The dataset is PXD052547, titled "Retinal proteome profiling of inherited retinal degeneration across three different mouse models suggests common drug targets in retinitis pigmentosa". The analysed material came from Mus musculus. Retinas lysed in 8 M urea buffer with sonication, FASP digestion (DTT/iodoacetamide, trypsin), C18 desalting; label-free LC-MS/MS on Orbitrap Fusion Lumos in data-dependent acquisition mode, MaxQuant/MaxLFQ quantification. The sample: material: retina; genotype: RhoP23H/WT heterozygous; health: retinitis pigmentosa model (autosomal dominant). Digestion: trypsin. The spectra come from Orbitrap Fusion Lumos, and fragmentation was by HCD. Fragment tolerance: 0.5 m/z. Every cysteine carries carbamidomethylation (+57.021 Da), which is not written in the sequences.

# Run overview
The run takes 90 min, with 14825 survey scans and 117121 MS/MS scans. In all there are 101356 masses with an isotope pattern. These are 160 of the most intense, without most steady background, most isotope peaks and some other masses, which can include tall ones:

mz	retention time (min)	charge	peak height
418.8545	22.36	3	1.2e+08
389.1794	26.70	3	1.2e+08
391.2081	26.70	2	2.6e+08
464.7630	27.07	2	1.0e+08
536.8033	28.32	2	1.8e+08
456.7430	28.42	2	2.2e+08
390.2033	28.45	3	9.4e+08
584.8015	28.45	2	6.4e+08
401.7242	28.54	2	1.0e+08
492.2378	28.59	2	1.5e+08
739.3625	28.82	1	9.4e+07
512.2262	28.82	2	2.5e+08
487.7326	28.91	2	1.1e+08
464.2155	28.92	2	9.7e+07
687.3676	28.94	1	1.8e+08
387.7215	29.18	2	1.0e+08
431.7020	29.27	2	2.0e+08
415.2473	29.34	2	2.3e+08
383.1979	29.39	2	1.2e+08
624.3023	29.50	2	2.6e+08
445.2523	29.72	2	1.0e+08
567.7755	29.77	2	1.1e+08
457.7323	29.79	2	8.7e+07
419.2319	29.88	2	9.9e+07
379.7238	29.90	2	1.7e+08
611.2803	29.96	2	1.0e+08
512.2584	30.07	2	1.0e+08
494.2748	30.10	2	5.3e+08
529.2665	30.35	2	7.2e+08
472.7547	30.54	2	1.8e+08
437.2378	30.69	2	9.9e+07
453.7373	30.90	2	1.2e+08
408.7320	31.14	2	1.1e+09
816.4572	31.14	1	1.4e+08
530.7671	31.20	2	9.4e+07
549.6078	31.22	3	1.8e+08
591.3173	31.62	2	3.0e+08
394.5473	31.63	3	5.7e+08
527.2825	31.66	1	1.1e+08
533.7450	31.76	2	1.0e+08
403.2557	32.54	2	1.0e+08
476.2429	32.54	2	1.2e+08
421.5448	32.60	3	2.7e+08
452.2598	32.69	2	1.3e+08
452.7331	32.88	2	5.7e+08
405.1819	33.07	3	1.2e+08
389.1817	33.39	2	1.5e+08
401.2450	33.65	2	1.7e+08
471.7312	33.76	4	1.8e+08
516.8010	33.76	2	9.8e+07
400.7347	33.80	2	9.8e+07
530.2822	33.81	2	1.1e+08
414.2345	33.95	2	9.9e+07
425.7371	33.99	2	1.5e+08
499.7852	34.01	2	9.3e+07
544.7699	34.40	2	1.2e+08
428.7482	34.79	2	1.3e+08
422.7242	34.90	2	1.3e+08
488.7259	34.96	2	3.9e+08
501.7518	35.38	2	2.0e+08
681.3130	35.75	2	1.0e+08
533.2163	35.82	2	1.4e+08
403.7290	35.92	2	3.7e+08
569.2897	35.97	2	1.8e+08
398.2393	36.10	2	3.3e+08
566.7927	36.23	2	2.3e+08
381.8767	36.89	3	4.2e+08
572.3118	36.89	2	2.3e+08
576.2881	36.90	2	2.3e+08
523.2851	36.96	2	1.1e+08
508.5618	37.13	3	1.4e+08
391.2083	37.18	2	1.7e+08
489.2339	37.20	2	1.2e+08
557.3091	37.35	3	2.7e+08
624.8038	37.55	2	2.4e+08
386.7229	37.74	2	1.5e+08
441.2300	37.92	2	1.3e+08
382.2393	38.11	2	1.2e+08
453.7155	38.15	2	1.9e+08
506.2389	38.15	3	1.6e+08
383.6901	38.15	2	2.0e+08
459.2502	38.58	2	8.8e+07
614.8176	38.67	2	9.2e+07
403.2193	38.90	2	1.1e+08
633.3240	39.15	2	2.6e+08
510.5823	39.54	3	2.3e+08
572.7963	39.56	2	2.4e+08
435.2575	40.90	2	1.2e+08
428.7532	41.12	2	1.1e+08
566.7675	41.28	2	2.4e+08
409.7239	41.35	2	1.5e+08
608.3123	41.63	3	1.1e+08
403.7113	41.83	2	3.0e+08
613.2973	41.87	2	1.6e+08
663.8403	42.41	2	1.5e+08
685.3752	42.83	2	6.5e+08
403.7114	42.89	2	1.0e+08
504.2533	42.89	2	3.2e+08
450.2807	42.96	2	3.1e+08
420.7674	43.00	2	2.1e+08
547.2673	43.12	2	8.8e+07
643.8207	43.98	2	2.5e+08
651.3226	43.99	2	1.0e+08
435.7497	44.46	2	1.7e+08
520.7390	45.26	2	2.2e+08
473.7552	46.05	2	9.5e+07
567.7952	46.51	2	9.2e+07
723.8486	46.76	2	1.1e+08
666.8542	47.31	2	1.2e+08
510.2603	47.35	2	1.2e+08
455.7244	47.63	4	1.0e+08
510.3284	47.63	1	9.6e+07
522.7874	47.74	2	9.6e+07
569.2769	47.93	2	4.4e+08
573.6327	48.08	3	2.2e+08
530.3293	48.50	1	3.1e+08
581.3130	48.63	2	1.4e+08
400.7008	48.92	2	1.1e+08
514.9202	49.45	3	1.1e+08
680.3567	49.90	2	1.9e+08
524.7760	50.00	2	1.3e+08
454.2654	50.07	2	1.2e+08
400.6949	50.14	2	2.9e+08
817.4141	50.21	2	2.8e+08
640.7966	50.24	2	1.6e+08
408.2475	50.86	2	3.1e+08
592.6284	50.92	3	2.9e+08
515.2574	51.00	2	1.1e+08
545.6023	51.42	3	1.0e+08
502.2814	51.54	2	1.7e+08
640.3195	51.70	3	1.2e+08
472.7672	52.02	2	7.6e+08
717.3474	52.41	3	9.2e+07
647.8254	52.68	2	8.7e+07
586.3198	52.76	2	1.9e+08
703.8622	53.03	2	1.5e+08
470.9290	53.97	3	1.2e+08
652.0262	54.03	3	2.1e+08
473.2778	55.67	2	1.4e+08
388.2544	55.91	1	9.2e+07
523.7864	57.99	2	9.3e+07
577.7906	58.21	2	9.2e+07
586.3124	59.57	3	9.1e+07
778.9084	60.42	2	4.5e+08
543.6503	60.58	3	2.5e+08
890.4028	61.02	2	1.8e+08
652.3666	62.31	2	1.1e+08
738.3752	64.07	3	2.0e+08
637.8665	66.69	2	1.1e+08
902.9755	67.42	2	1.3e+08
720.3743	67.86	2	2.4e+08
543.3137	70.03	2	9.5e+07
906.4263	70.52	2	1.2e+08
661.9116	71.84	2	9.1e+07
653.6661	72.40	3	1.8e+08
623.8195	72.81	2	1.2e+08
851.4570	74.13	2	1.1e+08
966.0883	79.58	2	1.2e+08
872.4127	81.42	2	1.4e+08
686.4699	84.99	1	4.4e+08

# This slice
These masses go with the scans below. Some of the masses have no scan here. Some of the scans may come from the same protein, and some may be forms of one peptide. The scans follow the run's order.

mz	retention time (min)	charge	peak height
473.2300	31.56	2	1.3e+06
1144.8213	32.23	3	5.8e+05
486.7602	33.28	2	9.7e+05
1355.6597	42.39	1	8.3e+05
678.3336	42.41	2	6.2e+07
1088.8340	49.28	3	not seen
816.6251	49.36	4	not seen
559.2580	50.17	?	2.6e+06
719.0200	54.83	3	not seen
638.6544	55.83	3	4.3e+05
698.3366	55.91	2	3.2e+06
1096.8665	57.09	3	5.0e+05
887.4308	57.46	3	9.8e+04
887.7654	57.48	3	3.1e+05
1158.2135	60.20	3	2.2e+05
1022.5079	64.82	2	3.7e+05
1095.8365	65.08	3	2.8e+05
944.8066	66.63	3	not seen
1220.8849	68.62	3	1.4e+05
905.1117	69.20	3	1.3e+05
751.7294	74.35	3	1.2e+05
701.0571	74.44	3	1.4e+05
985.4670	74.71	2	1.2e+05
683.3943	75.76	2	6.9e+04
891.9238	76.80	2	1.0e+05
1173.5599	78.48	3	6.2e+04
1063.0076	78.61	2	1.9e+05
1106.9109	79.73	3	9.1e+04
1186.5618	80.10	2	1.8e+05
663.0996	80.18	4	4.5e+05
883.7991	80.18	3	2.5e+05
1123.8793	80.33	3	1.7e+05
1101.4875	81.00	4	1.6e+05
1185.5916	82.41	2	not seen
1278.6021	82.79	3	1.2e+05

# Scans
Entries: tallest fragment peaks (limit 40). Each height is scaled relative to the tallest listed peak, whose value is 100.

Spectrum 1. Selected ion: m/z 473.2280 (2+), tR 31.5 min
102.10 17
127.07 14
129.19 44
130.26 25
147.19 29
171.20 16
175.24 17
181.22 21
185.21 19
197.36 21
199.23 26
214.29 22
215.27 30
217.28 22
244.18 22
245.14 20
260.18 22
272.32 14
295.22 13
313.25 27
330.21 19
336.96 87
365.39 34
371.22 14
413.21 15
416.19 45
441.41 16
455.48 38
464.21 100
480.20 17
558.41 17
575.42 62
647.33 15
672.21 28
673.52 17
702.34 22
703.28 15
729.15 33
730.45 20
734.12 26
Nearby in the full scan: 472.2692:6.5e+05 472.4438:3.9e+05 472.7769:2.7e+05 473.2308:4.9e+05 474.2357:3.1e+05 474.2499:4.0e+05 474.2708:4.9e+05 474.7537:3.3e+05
Possible peptides:
1) ESGPGEELK [99%]
Protein: BBSome complex member BBS7 (Bbs7, Q8K2G4)
Matched peaks: 147.19 [y1], 260.18 [y2], 575.42 [y5], 672.21 [y6], 336.96 [y6++], 729.15 [y7], 365.39 [y7++], 217.28 [b2], 371.22 [b4], 129.19 [y1-H2O], 199.23 [b2-H2O], 102.10 [a1], 464.21 [parent-H2O++]

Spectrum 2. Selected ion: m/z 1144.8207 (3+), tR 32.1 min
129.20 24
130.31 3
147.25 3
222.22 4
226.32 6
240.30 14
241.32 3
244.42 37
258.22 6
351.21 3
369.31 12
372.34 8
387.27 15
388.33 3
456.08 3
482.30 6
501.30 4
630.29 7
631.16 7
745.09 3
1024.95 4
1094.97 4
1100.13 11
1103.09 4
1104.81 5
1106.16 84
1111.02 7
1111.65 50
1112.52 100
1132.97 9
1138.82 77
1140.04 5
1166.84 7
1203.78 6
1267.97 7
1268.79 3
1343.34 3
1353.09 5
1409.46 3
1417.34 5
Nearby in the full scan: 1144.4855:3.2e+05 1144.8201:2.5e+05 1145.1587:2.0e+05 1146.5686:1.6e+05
Possible peptides:
1) QENGSKSSSQLGGNTESSESSETCSSKSHDGDK as its M+1 isotope [50%]
2) QEN[+0.9840]GSKSSSQLGGNTESSESSETCSSKSHDGDK [5%]
A deamidated peptide is hard to tell from a heavier isotope of the unmodified one.
Protein: CCR4-NOT transcription complex subunit 10 (Cnot10, Q8BH15), if the peptide is right
Matched peaks, assuming the first: 147.25 [y1], 258.22 [b2], 372.34 [b3], 1203.78 [b12], 631.16 [b13++], 1106.16 [b22++], 129.20 [y1-H2O], 240.30 [b2-H2O], 1138.82 [parent-H2O+++]

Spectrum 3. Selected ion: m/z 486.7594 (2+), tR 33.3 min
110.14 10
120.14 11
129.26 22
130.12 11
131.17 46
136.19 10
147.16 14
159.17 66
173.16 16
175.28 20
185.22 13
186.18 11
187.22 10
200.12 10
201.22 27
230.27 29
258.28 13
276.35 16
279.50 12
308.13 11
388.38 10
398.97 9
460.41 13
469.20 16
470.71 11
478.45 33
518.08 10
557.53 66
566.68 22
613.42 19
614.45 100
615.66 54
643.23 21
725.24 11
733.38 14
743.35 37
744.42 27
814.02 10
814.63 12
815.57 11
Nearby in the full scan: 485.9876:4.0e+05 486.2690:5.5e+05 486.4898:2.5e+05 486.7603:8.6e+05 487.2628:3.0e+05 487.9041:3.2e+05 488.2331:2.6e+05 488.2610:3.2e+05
Possible peptides:
1) SAAEGPALTR [99%]
Protein: Calcium-binding protein 4 (Cabp4, Q8VHC5)
Matched peaks: 175.28 [y1], 276.35 [y2], 460.41 [y4], 557.53 [y5], 279.50 [y5++], 614.45 [y6], 743.35 [y7], 814.63 [y8], 159.17 [b2], 230.27 [b3], 258.28 [y2-H2O], 131.17 [a2]

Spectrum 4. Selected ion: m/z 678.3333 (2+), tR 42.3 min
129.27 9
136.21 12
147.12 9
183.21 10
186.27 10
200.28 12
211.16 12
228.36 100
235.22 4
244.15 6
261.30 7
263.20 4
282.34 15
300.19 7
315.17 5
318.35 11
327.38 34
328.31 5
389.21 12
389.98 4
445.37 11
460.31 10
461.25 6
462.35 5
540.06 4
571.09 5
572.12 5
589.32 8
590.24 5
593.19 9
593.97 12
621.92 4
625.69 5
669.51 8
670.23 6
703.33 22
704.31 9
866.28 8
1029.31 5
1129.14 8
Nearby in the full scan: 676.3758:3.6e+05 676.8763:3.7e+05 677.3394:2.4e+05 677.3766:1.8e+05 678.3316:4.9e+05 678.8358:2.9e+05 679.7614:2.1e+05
Possible peptides:
1) INVYYNEAAGNK [99%]
Protein: Tubulin beta-2A chain (Tubb2a, Q7TMM9)
Matched peaks: 147.12 [y1], 261.30 [y2], 318.35 [y3], 389.21 [y4], 460.31 [y5], 589.32 [y6], 703.33 [y7], 866.28 [y8], 1029.31 [y9], 621.92 [y11++], 228.36 [b2], 327.38 [b3], 129.27 [y1-H2O], 244.15 [y2-NH3], 300.19 [y3-H2O], 211.16 [b2-NH3], 200.28 [a2], 669.51 [parent-H2O++], 136.21 [Y immonium], 704.31 [y7 isotope]

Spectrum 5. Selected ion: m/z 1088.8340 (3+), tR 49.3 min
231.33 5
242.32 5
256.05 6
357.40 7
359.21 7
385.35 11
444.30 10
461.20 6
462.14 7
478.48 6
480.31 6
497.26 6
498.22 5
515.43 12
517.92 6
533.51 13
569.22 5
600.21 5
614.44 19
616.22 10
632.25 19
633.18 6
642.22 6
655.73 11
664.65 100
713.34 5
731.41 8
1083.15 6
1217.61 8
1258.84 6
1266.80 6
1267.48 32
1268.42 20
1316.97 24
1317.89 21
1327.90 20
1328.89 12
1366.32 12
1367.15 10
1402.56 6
Possible peptides:
1) GSETSAVVTEEDDDDEDAAPPVIAPRPDHTK as its M+1 isotope [40%]
Protein: Serine/threonine-protein kinase PAK 2 (Pak2, Q8CIN4), if the peptide is right
Matched peaks: 385.35 [y3], 517.92 [y9++], 616.22 [y11++], 1327.90 [y12], 664.65 [y12++], 1267.48 [y23++], 1316.97 [y24++], 1366.32 [y25++], 462.14 [b5], 533.51 [b6], 632.25 [b7], 731.41 [b8], 231.33 [y2-NH3], 256.05 [b3-H2O], 444.30 [b5-H2O], 515.43 [b6-H2O], 614.44 [b7-H2O], 713.34 [b8-H2O], 633.18 [b7 isotope], 1328.89 [y12 isotope]

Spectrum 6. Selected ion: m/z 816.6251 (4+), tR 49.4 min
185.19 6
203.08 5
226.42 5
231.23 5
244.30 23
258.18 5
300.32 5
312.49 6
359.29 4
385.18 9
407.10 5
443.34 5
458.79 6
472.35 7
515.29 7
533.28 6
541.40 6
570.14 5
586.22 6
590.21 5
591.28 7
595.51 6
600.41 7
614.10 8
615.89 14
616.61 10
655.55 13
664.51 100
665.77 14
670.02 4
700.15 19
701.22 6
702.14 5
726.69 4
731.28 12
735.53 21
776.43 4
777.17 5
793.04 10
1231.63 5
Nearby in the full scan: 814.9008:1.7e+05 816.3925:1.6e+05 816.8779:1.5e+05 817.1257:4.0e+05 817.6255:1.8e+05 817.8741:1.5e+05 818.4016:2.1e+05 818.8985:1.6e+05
Possible peptides:
1) GSETSAVVTEEDDDDEDAAPPVIAPRPDHTK [90%]
Protein: Serine/threonine-protein kinase PAK 2 (Pak2, Q8CIN4)
Matched peaks: 385.18 [y3], 615.89 [y11++], 664.51 [y12++], 700.15 [y13++], 735.53 [y14++], 793.04 [y15++], 533.28 [b6], 731.28 [b8], 655.55 [y12-H2O++], 515.29 [b6-H2O]

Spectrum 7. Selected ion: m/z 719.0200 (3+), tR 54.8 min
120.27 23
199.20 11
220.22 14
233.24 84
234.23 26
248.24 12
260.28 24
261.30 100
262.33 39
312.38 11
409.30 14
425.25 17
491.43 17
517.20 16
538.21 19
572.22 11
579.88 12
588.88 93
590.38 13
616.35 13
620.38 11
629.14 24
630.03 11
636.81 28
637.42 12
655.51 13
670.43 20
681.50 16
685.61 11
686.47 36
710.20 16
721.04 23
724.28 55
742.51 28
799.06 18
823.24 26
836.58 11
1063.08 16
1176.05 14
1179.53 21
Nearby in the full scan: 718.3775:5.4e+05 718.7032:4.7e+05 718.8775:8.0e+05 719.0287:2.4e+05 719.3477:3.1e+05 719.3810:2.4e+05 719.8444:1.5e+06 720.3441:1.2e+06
Possible peptides:
1) CSPTLLLLN[+0.9840]GQAACHSAQGR [55%]
2) CSPTLLLLNGQ[+0.9840]AACHSAQGR [20%]
Same sequence; the site is what is uncertain.
Protein: Coatomer subunit epsilon (Cope, O89079), if the peptide is right
Matched peaks, assuming the first: 655.51 [y6], 572.22 [y11++], 629.14 [y12++], 742.51 [y14++], 799.06 [y15++], 636.81 [y18+++], 248.24 [b2], 620.38 [y12-H2O++], 220.22 [a2]

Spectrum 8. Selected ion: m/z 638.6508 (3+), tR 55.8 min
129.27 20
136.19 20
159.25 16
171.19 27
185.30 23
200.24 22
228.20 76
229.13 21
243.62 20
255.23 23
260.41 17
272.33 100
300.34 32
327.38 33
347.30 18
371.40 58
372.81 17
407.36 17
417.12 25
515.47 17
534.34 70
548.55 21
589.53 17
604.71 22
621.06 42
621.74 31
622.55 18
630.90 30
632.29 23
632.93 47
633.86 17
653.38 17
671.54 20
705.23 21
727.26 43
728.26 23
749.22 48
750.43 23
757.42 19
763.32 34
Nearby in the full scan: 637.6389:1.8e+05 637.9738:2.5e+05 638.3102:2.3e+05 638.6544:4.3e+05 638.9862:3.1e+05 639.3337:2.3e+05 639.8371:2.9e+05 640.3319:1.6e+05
Possible peptides:
1) INVYYNEAAGNK[+43.0058]YVPR [40%]
Protein: Tubulin beta-2A chain (Tubb2a, Q7TMM9), if the peptide is right
Matched peaks: 272.33 [y2], 371.40 [y3], 534.34 [y4], 228.20 [b2], 327.38 [b3], 653.38 [b5], 548.55 [b10++], 255.23 [y2-NH3], 200.24 [a2], 632.93 [parent-H2O+++], 136.19 [Y immonium]

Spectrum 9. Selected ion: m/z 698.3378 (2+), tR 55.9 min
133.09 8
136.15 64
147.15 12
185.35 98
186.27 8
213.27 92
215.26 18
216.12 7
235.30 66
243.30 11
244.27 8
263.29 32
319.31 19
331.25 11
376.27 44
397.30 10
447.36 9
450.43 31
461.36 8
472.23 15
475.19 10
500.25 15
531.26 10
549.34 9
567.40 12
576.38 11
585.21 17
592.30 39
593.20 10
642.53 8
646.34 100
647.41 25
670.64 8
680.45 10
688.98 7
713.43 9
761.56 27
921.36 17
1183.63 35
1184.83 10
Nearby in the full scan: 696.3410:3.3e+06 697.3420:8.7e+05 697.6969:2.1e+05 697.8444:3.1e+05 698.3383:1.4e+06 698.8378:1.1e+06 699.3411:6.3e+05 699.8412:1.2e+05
Possible peptides:
1) LVYVCDPVMGDK [99%]
Protein: Pyridoxal kinase (Pdxk, Q8K183)
Matched peaks: 147.15 [y1], 319.31 [y3], 450.43 [y4], 549.34 [y5], 646.34 [y6], 761.56 [y7], 921.36 [y8], 461.36 [y8++], 1183.63 [y10], 592.30 [y10++], 213.27 [b2], 376.27 [b3], 475.19 [b4], 531.26 [y5-H2O], 185.35 [a2], 447.36 [a4], 136.15 [Y immonium], 647.41 [y6 isotope], 1184.83 [y10 isotope]

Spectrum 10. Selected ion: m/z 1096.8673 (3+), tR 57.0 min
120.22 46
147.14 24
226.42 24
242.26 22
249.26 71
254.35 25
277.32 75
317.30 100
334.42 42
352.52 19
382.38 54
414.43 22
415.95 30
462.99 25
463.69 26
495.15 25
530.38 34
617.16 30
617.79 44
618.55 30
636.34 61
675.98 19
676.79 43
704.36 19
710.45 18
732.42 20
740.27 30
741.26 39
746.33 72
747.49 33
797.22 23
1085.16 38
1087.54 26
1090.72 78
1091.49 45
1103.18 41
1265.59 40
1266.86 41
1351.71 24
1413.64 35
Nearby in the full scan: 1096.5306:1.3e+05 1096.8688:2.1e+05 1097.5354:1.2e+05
Possible peptides:
1) FEGEPATHTQPGVQLQSNTYDLQESNVGLK as its M+1 isotope [75%]
Protein: Septin-6 (Septin6, Q9R1T4), if the peptide is right
Matched peaks: 147.14 [y1], 317.30 [y3], 530.38 [y5], 617.16 [y6], 746.33 [y7], 1265.59 [y11], 741.26 [y13++], 1413.64 [y26++], 277.32 [b2], 334.42 [b3], 462.99 [b4], 732.42 [b7], 1351.71 [b13], 676.79 [b13++], 740.27 [b14++], 797.22 [b15++], 242.26 [y2-H2O], 249.26 [a2], 704.36 [a7], 1090.72 [parent-H2O+++], 120.22 [F immonium], 747.49 [y7 isotope]

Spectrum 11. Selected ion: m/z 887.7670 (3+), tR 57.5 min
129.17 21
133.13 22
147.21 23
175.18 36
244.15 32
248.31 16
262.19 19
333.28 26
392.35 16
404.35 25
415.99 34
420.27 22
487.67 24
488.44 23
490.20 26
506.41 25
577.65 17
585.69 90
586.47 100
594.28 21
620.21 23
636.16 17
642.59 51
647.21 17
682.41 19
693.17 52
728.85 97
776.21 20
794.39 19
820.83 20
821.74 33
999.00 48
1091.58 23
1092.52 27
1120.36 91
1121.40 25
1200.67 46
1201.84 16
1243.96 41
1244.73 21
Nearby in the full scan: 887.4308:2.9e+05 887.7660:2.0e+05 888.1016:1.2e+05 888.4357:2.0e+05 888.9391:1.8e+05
Possible peptides:
1) SSSCGDAELLGQATLPVGSPSRPMSR as its M+1 isotope [80%]
2) SSSCGDAELLGQ[+0.9840]ATLPVGSPSRPMSR [5%]
Protein: Phospholipid transfer protein C2CD2L (C2cd2l, Q80X80)
Matched peaks, assuming the first: 175.18 [y1], 490.20 [y4], 415.99 [y7++], 642.59 [y12++], 693.17 [y13++], 728.85 [y14++], 820.83 [y16++], 585.69 [y17+++], 1091.58 [y21++], 1120.36 [y22++], 594.28 [b6], 333.28 [b7++], 647.21 [b7-H2O], 776.21 [b8-H2O], 147.21 [a2], 244.15 [b3-H2O or y2-H2O], 262.19 [y2 or b3], 794.39 [b8 or b16++], 999.00 [y19++ or b21-H2O++], 1243.96 [y24++ or b25++]

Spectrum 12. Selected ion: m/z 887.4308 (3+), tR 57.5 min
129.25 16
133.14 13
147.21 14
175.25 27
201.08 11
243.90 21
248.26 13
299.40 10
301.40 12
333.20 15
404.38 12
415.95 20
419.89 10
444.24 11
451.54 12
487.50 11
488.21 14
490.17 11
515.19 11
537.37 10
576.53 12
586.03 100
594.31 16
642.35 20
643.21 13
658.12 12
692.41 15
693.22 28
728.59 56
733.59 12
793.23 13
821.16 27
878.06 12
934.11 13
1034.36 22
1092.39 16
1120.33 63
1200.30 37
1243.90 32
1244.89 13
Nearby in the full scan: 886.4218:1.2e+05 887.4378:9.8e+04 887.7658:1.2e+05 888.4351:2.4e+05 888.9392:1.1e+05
Possible peptides:
1) SSSCGDAELLGQATLPVGSPSRPMSR [99%]
Protein: Phospholipid transfer protein C2CD2L (C2cd2l, Q80X80)
Matched peaks: 490.17 [y4], 733.59 [y6], 415.95 [y7++], 537.37 [y10++], 586.03 [y11++], 642.35 [y12++], 693.22 [y13++], 728.59 [y14++], 821.16 [y16++], 934.11 [y18++], 1034.36 [y20++], 1120.33 [y22++], 594.31 [b6], 147.21 [a2], 175.25 [y1 or b2], 1200.30 [y23++ or b24++], 1243.90 [y24++ or b25++]

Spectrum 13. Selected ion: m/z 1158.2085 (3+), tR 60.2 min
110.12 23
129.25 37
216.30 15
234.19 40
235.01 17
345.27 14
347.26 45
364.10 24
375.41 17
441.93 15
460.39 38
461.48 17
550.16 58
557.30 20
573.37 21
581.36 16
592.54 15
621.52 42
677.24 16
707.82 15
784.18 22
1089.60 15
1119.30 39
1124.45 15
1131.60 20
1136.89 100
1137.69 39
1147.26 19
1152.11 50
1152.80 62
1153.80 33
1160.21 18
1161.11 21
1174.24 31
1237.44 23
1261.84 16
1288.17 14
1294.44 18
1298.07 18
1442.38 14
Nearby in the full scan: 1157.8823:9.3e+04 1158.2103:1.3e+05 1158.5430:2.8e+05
Possible peptides:
1) KESESCDCLQ[+0.9840]GFQLTHSLGGGTGSGM[+15.9949]GTLLISK [50%]
2) KESESCDCLQGFQLTHSLGGGTGSGM[+15.9949]GTLLISK as its M+1 isotope [20%]
3) KESESCDCLQGFQ[+0.9840]LTHSLGGGTGSGM[+15.9949]GTLLISK [5%]
Protein: Tubulin beta-2A chain (Tubb2a, Q7TMM9) (or a close relative), if the peptide is right
Matched peaks, assuming the first: 234.19 [y2], 347.26 [y3], 460.39 [y4], 573.37 [y5], 1237.44 [y13], 1294.44 [y14], 1089.60 [y22++], 345.27 [b3], 1147.26 [b21++], 1298.07 [b25++], 1442.38 [b12 or b28-NH3++], 1152.11 [parent-H2O+++], 110.12 [H immonium]

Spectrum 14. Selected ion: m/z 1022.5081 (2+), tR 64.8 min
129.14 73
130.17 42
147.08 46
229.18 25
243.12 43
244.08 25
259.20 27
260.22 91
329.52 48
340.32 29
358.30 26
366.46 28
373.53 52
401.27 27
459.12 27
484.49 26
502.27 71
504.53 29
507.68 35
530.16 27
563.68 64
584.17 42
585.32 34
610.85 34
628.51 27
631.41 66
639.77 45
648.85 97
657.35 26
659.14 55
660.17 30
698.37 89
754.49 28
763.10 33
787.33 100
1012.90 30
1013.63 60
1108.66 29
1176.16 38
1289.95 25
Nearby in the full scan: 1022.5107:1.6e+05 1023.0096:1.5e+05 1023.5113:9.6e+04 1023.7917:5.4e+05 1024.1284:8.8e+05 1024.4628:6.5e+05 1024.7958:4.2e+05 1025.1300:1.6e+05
Possible peptides:
1) ERDEEQPELSTVEELIK [99%]
Protein: Phospholipid transfer protein C2CD2L (C2cd2l, Q80X80)
Matched peaks: 147.08 [y1], 260.22 [y2], 373.53 [y3], 502.27 [y4], 631.41 [y5], 401.27 [b3], 530.16 [b4], 659.14 [b5], 787.33 [b6], 129.14 [y1-H2O], 1108.66 [b9-H2O], 1013.63 [parent-H2O++], 660.17 [b5 isotope]

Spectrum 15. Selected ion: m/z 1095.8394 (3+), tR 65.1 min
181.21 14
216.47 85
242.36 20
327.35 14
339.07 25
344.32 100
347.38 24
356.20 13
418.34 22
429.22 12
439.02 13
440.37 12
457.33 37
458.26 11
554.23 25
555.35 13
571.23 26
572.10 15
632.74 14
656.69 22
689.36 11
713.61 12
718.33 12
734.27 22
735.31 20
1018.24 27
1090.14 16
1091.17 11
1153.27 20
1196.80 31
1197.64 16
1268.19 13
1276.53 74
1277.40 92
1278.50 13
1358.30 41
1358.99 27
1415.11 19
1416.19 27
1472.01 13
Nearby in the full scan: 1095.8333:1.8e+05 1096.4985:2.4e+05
Possible peptides:
1) SQQLNYCSTCAEIMATDGLHEN[+0.9840]ETLASLK [50%]
2) SQQLNYCSTCAEIMATDGLHENETLASLK as its M+1 isotope [10%]
3) SQQLN[+0.9840]YCSTCAEIMATDGLHENETLASLK [5%]
Protein: Guanine nucleotide-binding protein subunit beta-5 (Gnb5, P62881), if the peptide is right
Matched peaks, assuming the first: 347.38 [y3], 418.34 [y4], 439.02 [y8++], 1153.27 [y21++], 1196.80 [y22++], 1276.53 [y23++], 1358.30 [y24++], 1415.11 [y25++], 1472.01 [y26++], 216.47 [b2], 344.32 [b3], 457.33 [b4], 571.23 [b5], 734.27 [b6], 242.36 [y2-H2O], 327.35 [b3-NH3], 440.37 [b4-NH3], 554.23 [b5-NH3], 1090.14 [parent-H2O+++], 458.26 [b4 isotope]

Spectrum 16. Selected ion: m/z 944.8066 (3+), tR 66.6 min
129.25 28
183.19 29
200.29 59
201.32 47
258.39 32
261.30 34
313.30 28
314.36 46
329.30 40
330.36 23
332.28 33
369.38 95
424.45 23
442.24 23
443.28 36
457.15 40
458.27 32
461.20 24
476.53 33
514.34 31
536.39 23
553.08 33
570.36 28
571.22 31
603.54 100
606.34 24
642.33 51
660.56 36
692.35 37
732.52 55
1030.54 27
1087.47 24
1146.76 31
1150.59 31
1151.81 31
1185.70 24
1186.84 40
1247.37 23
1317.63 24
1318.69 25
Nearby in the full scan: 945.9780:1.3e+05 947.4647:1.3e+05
Possible peptides:
1) EAMEAQIQN[+0.9840]FGQTPSQLLIEPHPPR [35%]
2) EAMEAQIQNFGQ[+0.9840]TPSQLLIEPHPPR [25%]
3) EAMEAQIQ[+0.9840]NFGQTPSQLLIEPHPPR [20%]
4) EAMEAQIQNFGQTPSQLLIEPHPPR as its M+1 isotope [10%]
Protein: Neurobeachin (Nbea, Q9EPN1)
Matched peaks, assuming the first: 369.38 [y3], 603.54 [y5], 732.52 [y6], 536.39 [y9++], 692.35 [y12++], 1030.54 [y18++], 1087.47 [y19++], 1186.84 [y21++], 332.28 [b3], 461.20 [b4], 660.56 [b6], 183.19 [b2-H2O], 443.28 [b4-H2O], 514.34 [b5-H2O]

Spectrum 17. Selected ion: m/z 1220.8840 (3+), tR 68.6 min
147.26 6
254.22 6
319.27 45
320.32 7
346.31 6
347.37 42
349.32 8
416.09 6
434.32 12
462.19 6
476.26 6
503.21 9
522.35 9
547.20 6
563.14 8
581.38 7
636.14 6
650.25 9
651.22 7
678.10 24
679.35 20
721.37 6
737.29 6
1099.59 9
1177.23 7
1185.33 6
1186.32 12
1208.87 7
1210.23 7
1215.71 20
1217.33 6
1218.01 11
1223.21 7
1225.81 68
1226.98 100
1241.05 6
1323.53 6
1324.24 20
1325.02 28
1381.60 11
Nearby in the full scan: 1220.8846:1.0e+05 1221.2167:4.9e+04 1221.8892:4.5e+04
Possible peptides:
1) CWSSDTYNPVPGVMHGVPSSNNYQGGFGTTLMAK as its M+1 isotope [45%]
2) CWSSDTYNPVPGVMHGVPSSN[+0.9840]NYQGGFGTTLMAK [15%]
3) CWSSDTYNPVPGVMHGVPSSNN[+0.9840]YQGGFGTTLMAK [15%]
4) CWSSDTYNPVPGVMHGVPSSNNYQ[+0.9840]GGFGTTLMAK [10%]
Protein: 3-hydroxyisobutyrate dehydrogenase, mitochondrial (Hibadh, Q99L13)
Matched peaks, assuming the first: 147.26 [y1], 349.32 [y3], 462.19 [y4], 563.14 [y5], 721.37 [y7], 1177.23 [y23++], 1225.81 [y24++], 347.37 [b2], 434.32 [b3], 636.14 [b5], 737.29 [b6], 503.21 [b4-H2O], 1185.33 [b22-H2O++], 319.27 [a2]

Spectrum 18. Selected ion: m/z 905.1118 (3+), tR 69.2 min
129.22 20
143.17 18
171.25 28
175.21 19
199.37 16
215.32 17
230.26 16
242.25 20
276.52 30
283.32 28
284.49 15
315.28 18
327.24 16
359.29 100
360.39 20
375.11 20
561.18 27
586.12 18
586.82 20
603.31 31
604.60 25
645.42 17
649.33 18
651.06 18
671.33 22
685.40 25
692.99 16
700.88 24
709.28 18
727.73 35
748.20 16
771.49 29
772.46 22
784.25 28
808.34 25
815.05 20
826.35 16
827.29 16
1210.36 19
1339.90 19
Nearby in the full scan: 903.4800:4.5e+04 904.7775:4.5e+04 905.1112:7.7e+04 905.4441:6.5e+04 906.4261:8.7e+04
Possible peptides:
1) ELSIHFVPGCCQLVEEEVNIPSR as its M+1 isotope [60%]
Protein: Methionine adenosyltransferase 2 subunit beta (Mat2b, Q99LB6), if the peptide is right
Matched peaks: 175.21 [y1], 359.29 [y3], 685.40 [y6], 727.73 [b6], 826.35 [b7], 651.06 [b11++], 771.49 [b13++], 215.32 [a2], 360.39 [y3 isotope]

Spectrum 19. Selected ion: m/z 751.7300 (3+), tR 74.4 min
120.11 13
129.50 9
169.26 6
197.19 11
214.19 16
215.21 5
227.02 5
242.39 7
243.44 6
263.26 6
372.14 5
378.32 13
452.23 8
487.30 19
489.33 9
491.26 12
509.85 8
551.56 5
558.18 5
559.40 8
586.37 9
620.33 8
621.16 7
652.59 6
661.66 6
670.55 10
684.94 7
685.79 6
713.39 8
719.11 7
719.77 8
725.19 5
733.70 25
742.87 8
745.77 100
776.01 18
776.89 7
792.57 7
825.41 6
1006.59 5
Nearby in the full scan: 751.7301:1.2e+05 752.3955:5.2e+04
Possible peptides: no reliable match

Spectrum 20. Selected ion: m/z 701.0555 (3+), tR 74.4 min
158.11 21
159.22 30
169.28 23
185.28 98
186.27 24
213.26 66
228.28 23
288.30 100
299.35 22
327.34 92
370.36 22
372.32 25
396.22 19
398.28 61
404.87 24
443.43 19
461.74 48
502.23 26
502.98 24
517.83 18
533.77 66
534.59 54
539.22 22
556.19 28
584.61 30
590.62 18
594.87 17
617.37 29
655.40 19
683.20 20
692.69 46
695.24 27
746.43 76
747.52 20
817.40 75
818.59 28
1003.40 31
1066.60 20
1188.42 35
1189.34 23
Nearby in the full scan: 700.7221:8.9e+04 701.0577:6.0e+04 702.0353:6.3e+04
Possible peptides: unidentified

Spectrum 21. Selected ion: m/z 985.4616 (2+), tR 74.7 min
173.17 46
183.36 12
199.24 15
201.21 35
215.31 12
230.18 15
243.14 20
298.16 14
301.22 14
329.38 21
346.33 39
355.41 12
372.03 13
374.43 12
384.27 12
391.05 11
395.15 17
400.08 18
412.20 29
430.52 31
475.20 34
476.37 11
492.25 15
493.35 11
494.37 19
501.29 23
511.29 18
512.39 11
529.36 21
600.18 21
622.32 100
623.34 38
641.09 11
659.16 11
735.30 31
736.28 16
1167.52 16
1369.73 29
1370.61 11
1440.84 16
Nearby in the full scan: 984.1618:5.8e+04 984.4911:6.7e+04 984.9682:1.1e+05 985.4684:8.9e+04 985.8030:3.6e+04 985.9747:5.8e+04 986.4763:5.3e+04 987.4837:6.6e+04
Possible peptides:
1) SLGGDVASDGDFLIFEGNR as its M+1 isotope [80%]
Protein: Transcription elongation factor SPT5 (Supt5h, O55201), if the peptide is right
Matched peaks: 346.33 [y3], 475.20 [y4], 622.32 [y5], 735.30 [y6], 1167.52 [y10], 1369.73 [y12], 1440.84 [y13], 201.21 [b2], 430.52 [b5], 529.36 [b6], 600.18 [b7], 329.38 [y3-NH3], 183.36 [b2-H2O], 412.20 [b5-H2O], 511.29 [b6-H2O], 173.17 [a2], 230.18 [a3], 501.29 [a6], 476.37 [y4 isotope], 623.34 [y5 isotope], 736.28 [y6 isotope], 1370.61 [y12 isotope]

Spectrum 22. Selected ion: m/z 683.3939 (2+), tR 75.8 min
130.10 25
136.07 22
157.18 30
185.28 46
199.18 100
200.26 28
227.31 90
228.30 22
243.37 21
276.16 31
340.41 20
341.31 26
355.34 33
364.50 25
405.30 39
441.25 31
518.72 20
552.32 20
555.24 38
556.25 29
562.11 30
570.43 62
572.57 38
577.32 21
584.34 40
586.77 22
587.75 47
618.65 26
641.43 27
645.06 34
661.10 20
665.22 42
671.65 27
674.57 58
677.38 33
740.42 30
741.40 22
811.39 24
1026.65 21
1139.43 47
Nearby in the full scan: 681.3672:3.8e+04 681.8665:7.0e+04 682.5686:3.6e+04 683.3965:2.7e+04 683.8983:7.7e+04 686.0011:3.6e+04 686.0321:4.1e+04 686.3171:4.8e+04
Possible peptides:
1) IILNTAVAEFFK [99%]
Protein: CCR4-NOT transcription complex subunit 10 (Cnot10, Q8BH15)
Matched peaks: 441.25 [y3], 641.43 [y5], 740.42 [y6], 811.39 [y7], 1026.65 [y9], 1139.43 [y10], 227.31 [b2], 340.41 [b3], 555.24 [b5], 130.10 [y1-NH3], 276.16 [y2-H2O], 552.32 [y4-H2O], 199.18 [a2], 570.43 [y4 or y10++], 674.57 [parent-H2O++]

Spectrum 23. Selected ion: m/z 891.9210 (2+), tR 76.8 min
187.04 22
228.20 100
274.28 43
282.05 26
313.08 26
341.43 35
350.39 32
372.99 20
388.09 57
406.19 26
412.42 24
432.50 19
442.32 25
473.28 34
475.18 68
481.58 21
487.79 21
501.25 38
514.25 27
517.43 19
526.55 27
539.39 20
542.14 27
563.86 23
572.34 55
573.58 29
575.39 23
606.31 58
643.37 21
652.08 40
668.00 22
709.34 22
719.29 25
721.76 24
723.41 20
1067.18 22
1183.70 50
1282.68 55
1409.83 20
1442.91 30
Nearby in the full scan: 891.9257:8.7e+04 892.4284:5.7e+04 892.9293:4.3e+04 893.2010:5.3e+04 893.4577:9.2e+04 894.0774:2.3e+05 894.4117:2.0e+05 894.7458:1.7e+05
Possible peptides:
1) GGILCVDSFDIMGDGVK [90%]
Protein: BBSome complex member BBS7 (Bbs7, Q8K2G4)
Matched peaks: 475.18 [y5], 606.31 [y6], 719.29 [y7], 1183.70 [y11], 1282.68 [y12], 1442.91 [y13], 721.76 [y13++], 228.20 [b3], 341.43 [b4], 501.25 [b5], 473.28 [a5], 572.34 [a6]

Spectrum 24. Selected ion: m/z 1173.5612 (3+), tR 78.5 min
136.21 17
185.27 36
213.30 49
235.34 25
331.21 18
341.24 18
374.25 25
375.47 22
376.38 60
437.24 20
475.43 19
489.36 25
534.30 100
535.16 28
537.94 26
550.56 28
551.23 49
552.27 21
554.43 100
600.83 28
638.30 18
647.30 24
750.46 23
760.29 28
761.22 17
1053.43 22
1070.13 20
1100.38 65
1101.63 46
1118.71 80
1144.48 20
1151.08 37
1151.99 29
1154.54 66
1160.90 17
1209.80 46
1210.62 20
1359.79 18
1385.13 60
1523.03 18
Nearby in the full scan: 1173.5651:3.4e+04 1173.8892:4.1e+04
Possible peptides:
1) LVYVCDPVMGDKWN[+0.9840]GEGSM[+15.9949]YVPQDLLPVYR as its M+1 isotope [30%]
2) LVYVCDPVMGDKWNGEGSM[+15.9949]YVPQDLLPVYR as its M+2 isotope [25%]
3) LVYVCDPVM[+15.9949]GDKWNGEGSMYVPQDLLPVYR as its M+2 isotope [20%]
4) LVYVCDPVMGDKWNGEGSM[+15.9949]YVPQ[+0.9840]DLLPVYR as its M+1 isotope [15%]
Protein: Pyridoxal kinase (Pdxk, Q8K183)
Matched peaks, assuming the first: 437.24 [y3], 534.30 [y4], 647.30 [y5], 760.29 [y6], 1100.38 [y9], 551.23 [y9++], 600.83 [y10++], 1385.13 [y24++], 213.30 [b2], 376.38 [b3], 475.43 [b4], 750.46 [b6], 1209.80 [b21++], 1151.08 [b20-H2O++], 185.27 [a2], 136.21 [Y immonium], 535.16 [y4 isotope], 761.22 [y6 isotope]

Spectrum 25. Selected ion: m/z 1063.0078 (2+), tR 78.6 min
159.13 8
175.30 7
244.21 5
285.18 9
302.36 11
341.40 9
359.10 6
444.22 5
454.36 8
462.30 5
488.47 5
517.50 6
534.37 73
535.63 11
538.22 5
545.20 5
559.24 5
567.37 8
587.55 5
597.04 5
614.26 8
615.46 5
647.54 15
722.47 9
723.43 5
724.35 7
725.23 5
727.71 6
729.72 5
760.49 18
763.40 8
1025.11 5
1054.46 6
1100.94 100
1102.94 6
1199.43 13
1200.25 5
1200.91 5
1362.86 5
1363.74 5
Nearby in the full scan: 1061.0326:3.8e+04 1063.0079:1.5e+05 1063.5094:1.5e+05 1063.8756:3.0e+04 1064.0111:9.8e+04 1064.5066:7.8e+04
Possible peptides:
1) WN[+0.9840]GEGSMYVPQDLLPVYR [98%]
Protein: Pyridoxal kinase (Pdxk, Q8K183)
Matched peaks: 175.30 [y1], 534.37 [y4], 647.54 [y5], 760.49 [y6], 1100.94 [y9], 1362.86 [y11], 302.36 [b2], 359.10 [b3], 488.47 [b4], 545.20 [b5], 763.40 [b7], 285.18 [b2-NH3], 341.40 [b3-H2O], 614.26 [b6-H2O], 1363.74 [y11 isotope]

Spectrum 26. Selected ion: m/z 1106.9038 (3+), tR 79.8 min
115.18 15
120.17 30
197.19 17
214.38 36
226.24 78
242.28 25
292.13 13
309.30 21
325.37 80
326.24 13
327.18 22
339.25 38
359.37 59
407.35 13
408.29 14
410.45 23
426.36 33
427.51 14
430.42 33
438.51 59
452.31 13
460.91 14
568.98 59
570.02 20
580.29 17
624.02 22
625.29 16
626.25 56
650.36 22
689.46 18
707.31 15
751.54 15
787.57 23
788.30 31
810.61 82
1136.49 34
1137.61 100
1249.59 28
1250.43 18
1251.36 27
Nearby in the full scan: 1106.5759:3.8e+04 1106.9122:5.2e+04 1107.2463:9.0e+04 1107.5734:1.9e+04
Possible peptides:
1) QIPLQSPDLEFGSGFQ[+0.9840]PQVLPTQPSPVAPSR [35%]
2) QIPLQSPDLEFGSGFQPQVLPTQPSPVAPSR as its M+1 isotope [20%]
3) QIPLQSPDLEFGSGFQPQ[+0.9840]VLPTQPSPVAPSR [15%]
4) QIPLQSPDLEFGSGFQPQVLPTQ[+0.9840]PSPVAPSR [5%]
Protein: ER membrane protein complex subunit 1 (Emc1, Q8C7X2), if the peptide is right
Matched peaks, assuming the first: 359.37 [y3], 430.42 [y4], 626.25 [y6], 810.61 [y8], 1136.49 [y11], 568.98 [y11++], 1249.59 [y12], 625.29 [y12++], 787.57 [y15++], 242.28 [b2], 339.25 [b3], 452.31 [b4], 580.29 [b5], 650.36 [b6-NH3], 214.38 [a2], 120.17 [F immonium], 1250.43 [y12 isotope]

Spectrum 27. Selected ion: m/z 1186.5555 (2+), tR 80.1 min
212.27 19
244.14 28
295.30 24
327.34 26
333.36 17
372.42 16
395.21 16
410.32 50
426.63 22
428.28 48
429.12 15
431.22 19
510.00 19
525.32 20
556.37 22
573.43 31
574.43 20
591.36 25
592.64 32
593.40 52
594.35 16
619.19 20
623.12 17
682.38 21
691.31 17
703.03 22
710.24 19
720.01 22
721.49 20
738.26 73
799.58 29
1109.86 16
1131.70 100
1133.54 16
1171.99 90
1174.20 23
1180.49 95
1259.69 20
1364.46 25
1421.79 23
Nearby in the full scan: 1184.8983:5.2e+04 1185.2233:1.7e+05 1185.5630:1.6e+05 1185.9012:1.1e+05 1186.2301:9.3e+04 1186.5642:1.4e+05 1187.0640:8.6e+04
Possible peptides: no confident match

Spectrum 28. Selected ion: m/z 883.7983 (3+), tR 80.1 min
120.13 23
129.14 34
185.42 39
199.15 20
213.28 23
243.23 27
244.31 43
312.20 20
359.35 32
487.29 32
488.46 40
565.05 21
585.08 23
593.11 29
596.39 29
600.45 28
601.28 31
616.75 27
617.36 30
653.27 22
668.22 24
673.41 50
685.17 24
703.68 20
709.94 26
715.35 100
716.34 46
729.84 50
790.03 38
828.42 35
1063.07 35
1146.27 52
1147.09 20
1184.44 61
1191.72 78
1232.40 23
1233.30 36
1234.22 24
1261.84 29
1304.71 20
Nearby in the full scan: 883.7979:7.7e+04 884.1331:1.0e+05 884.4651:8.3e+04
Possible peptides:
1) KTEPATGFIDGDLIESFLDISRPK [99%]
Protein: DNA damage-binding protein 1 (Ddb1, Q3U1J4)
Matched peaks: 244.31 [y2], 487.29 [y4], 600.45 [y5], 715.35 [y6], 828.42 [y7], 488.46 [y8++], 1191.72 [y10], 596.39 [y10++], 1304.71 [y11], 653.27 [y11++], 1146.27 [y21++], 359.35 [b3], 685.17 [b7], 616.75 [b12++], 673.41 [b13++], 729.84 [b14++], 129.14 [y1-H2O], 213.28 [b2-NH3], 120.13 [F immonium], 716.34 [y6 isotope]

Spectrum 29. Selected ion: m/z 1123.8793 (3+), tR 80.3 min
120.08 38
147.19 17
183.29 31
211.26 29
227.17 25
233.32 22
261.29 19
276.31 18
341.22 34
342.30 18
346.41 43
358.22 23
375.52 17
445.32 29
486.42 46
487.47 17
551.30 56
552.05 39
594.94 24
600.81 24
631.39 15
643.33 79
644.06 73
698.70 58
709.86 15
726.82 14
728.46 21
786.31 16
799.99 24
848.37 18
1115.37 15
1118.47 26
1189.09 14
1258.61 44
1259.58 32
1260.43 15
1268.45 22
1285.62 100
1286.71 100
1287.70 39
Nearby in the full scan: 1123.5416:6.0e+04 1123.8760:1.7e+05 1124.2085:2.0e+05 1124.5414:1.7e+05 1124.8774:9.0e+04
Possible peptides:
1) FILDGWHEMEPENPLFQPSPSMNNLVAQK as its M+1 isotope [90%]
Protein: Hydroxyacyl-coenzyme A dehydrogenase, mitochondrial (Hadh, Q61425)
Matched peaks: 147.19 [y1], 445.32 [y4], 786.31 [y7], 551.30 [y10++], 594.94 [y11++], 1285.62 [y12], 643.33 [y12++], 261.29 [b2], 1258.61 [b10], 799.99 [b13++], 848.37 [b14++], 233.32 [a2], 346.41 [y3 or a3], 120.08 [F immonium], 1259.58 [b10 isotope], 1286.71 [y12 isotope]

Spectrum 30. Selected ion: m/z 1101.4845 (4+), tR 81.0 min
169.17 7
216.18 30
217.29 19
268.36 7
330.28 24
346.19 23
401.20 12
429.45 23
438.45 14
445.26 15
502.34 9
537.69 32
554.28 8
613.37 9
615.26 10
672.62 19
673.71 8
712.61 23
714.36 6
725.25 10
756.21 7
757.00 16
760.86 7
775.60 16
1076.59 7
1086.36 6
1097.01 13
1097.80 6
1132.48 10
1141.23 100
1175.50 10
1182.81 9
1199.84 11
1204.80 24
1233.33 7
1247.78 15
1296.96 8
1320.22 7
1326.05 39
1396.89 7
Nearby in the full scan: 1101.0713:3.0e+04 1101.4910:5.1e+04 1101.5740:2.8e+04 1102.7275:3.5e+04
Possible peptides:
1) SQNVSM[+15.9949]ESEVYDTPENIVHGSGSQLFDHVAECLGDFMEK as its M+1 isotope [45%]
2) SQNVSM[+15.9949]ESEVYDTPEN[+0.9840]IVHGSGSQLFDHVAECLGDFMEK [20%]
3) SQNVSM[+15.9949]ESEVYDTPENIVHGSGSQ[+0.9840]LFDHVAECLGDFMEK [15%]
Protein: Hexokinase-1 (Hk1, P17710), if the peptide is right
Matched peaks, assuming the first: 554.28 [y4], 1199.84 [y10], 1182.81 [y21++], 1132.48 [y30+++], 1175.50 [y31+++], 216.18 [b2], 330.28 [b3], 429.45 [b4], 1296.96 [b24++], 1076.59 [y19-H2O++], 1097.01 [parent-H2O++++]

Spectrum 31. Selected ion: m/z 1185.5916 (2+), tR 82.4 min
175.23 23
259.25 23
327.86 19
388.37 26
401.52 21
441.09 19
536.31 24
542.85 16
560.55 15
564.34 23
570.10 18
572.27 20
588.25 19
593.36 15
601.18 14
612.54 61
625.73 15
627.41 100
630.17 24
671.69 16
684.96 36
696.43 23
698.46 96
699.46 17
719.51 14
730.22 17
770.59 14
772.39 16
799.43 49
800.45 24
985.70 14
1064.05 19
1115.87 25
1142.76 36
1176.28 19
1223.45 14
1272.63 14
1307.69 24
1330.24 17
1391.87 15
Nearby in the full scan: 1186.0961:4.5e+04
Possible peptides:
1) LSEEEPSEEELLWTAPELLR [99%]
Protein: Retinal guanylyl cyclase 2 (Gucy2f, Q5SDA5)
Matched peaks: 175.23 [y1], 401.52 [y3], 627.41 [y5], 698.46 [y6], 799.43 [y7], 985.70 [y8], 588.25 [b5], 772.39 [b7], 1272.63 [b11], 441.09 [b4-H2O], 570.10 [b5-H2O], 699.46 [y6 isotope], 800.45 [y7 isotope]

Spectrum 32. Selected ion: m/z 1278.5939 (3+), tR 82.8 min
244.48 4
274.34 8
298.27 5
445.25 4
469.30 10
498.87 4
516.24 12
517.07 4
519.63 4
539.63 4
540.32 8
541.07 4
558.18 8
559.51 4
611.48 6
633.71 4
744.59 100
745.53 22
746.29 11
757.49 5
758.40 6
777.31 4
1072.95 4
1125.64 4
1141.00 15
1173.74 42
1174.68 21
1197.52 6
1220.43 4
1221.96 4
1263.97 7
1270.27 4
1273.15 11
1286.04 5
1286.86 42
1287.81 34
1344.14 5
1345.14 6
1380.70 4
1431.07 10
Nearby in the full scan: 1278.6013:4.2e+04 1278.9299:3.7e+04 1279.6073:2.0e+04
Possible peptides:
1) EIEDAAQFATADPEPPLEELGYHIYSSDPPFEVR[+0.9840] [30%]
Protein: Pyruvate dehydrogenase E1 component subunit alpha, somatic form, mitochondrial (Pdha1, P35486), if the peptide is right
Matched peaks: 1197.52 [y10], 1173.74 [y20++], 1286.86 [y22++], 1344.14 [y23++], 558.18 [b5], 757.49 [b7], 469.30 [b4-H2O], 540.32 [b5-H2O]

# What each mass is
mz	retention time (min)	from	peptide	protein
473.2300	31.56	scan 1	ESGPGEELK	Bbs7
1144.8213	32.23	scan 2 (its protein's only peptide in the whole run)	QENGSKSSSQLGGNTESSESSETCSSKSHDGDK as its M+1 isotope (uncertain)	Cnot10, if the peptide is right (rests on one peptide)
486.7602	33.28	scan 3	SAAEGPALTR	Cabp4
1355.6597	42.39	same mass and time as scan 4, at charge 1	INVYYNEAAGNK	Tubb2a
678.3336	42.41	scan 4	INVYYNEAAGNK	Tubb2a
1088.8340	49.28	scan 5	GSETSAVVTEEDDDDEDAAPPVIAPRPDHTK as its M+1 isotope (only a guess)	Pak2, if the peptide is right
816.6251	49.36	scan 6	GSETSAVVTEEDDDDEDAAPPVIAPRPDHTK	Pak2
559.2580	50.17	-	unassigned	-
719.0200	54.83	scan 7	CSPTLLLLN[+0.9840]GQAACHSAQGR (uncertain)	Cope, if the peptide is right
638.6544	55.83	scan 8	INVYYNEAAGNK[+43.0058]YVPR (only a guess)	Tubb2a, if the peptide is right
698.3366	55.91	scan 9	LVYVCDPVMGDK	Pdxk
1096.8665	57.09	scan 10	FEGEPATHTQPGVQLQSNTYDLQESNVGLK as its M+1 isotope (uncertain)	Septin6, if the peptide is right
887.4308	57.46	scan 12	SSSCGDAELLGQATLPVGSPSRPMSR	C2cd2l
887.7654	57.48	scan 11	SSSCGDAELLGQATLPVGSPSRPMSR as its M+1 isotope (modification uncertain)	C2cd2l
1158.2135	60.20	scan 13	KESESCDCLQ[+0.9840]GFQLTHSLGGGTGSGM[+15.9949]GTLLISK (only a guess)	Tubb2a (or a close relative), if the peptide is right
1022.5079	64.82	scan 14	ERDEEQPELSTVEELIK	C2cd2l
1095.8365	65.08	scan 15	SQQLNYCSTCAEIMATDGLHEN[+0.9840]ETLASLK (uncertain)	Gnb5, if the peptide is right
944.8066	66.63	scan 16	EAMEAQIQN[+0.9840]FGQTPSQLLIEPHPPR (modification uncertain)	Nbea
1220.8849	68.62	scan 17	CWSSDTYNPVPGVMHGVPSSNNYQGGFGTTLMAK as its M+1 isotope (modification uncertain)	Hibadh
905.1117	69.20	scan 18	ELSIHFVPGCCQLVEEEVNIPSR as its M+1 isotope (uncertain)	Mat2b, if the peptide is right
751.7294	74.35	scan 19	unassigned	-
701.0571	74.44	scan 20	unassigned	-
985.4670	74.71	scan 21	SLGGDVASDGDFLIFEGNR as its M+1 isotope (uncertain)	Supt5h, if the peptide is right
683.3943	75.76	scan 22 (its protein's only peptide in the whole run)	IILNTAVAEFFK	Cnot10 (rests on one peptide)
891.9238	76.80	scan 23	GGILCVDSFDIMGDGVK	Bbs7
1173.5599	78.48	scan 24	LVYVCDPVMGDKWN[+0.9840]GEGSM[+15.9949]YVPQDLLPVYR as its M+1 isotope (modification uncertain)	Pdxk
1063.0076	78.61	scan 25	WN[+0.9840]GEGSMYVPQDLLPVYR	Pdxk
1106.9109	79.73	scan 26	QIPLQSPDLEFGSGFQ[+0.9840]PQVLPTQPSPVAPSR (only a guess)	Emc1, if the peptide is right
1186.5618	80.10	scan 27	unassigned	-
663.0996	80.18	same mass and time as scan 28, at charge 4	KTEPATGFIDGDLIESFLDISRPK	Ddb1
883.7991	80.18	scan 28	KTEPATGFIDGDLIESFLDISRPK	Ddb1
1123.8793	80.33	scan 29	FILDGWHEMEPENPLFQPSPSMNNLVAQK as its M+1 isotope	Hadh
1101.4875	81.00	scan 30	SQNVSM[+15.9949]ESEVYDTPENIVHGSGSQLFDHVAECLGDFMEK as its M+1 isotope (only a guess)	Hk1, if the peptide is right
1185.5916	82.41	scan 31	LSEEEPSEEELLWTAPELLR	Gucy2f
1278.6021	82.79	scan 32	EIEDAAQFATADPEPPLEELGYHIYSSDPPFEVR[+0.9840] (only a guess)	Pdha1, if the peptide is right

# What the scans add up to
- Scans 1 and 23: 2 peptides of BBSome complex member BBS7 (Bbs7, Q8K2G4). These scans cover residues 239-255 and 325-333 of its 715 residues.
- Scans 9, 24 and 25: 3 peptides of Pyridoxal kinase (Pdxk, Q8K183). These scans cover residues 108-137 of its 312 residues.
- Scans 11, 12 and 14: 2 peptides of Phospholipid transfer protein C2CD2L (C2cd2l, Q80X80). These scans cover residues 227-243 and 356-381 of its 706 residues.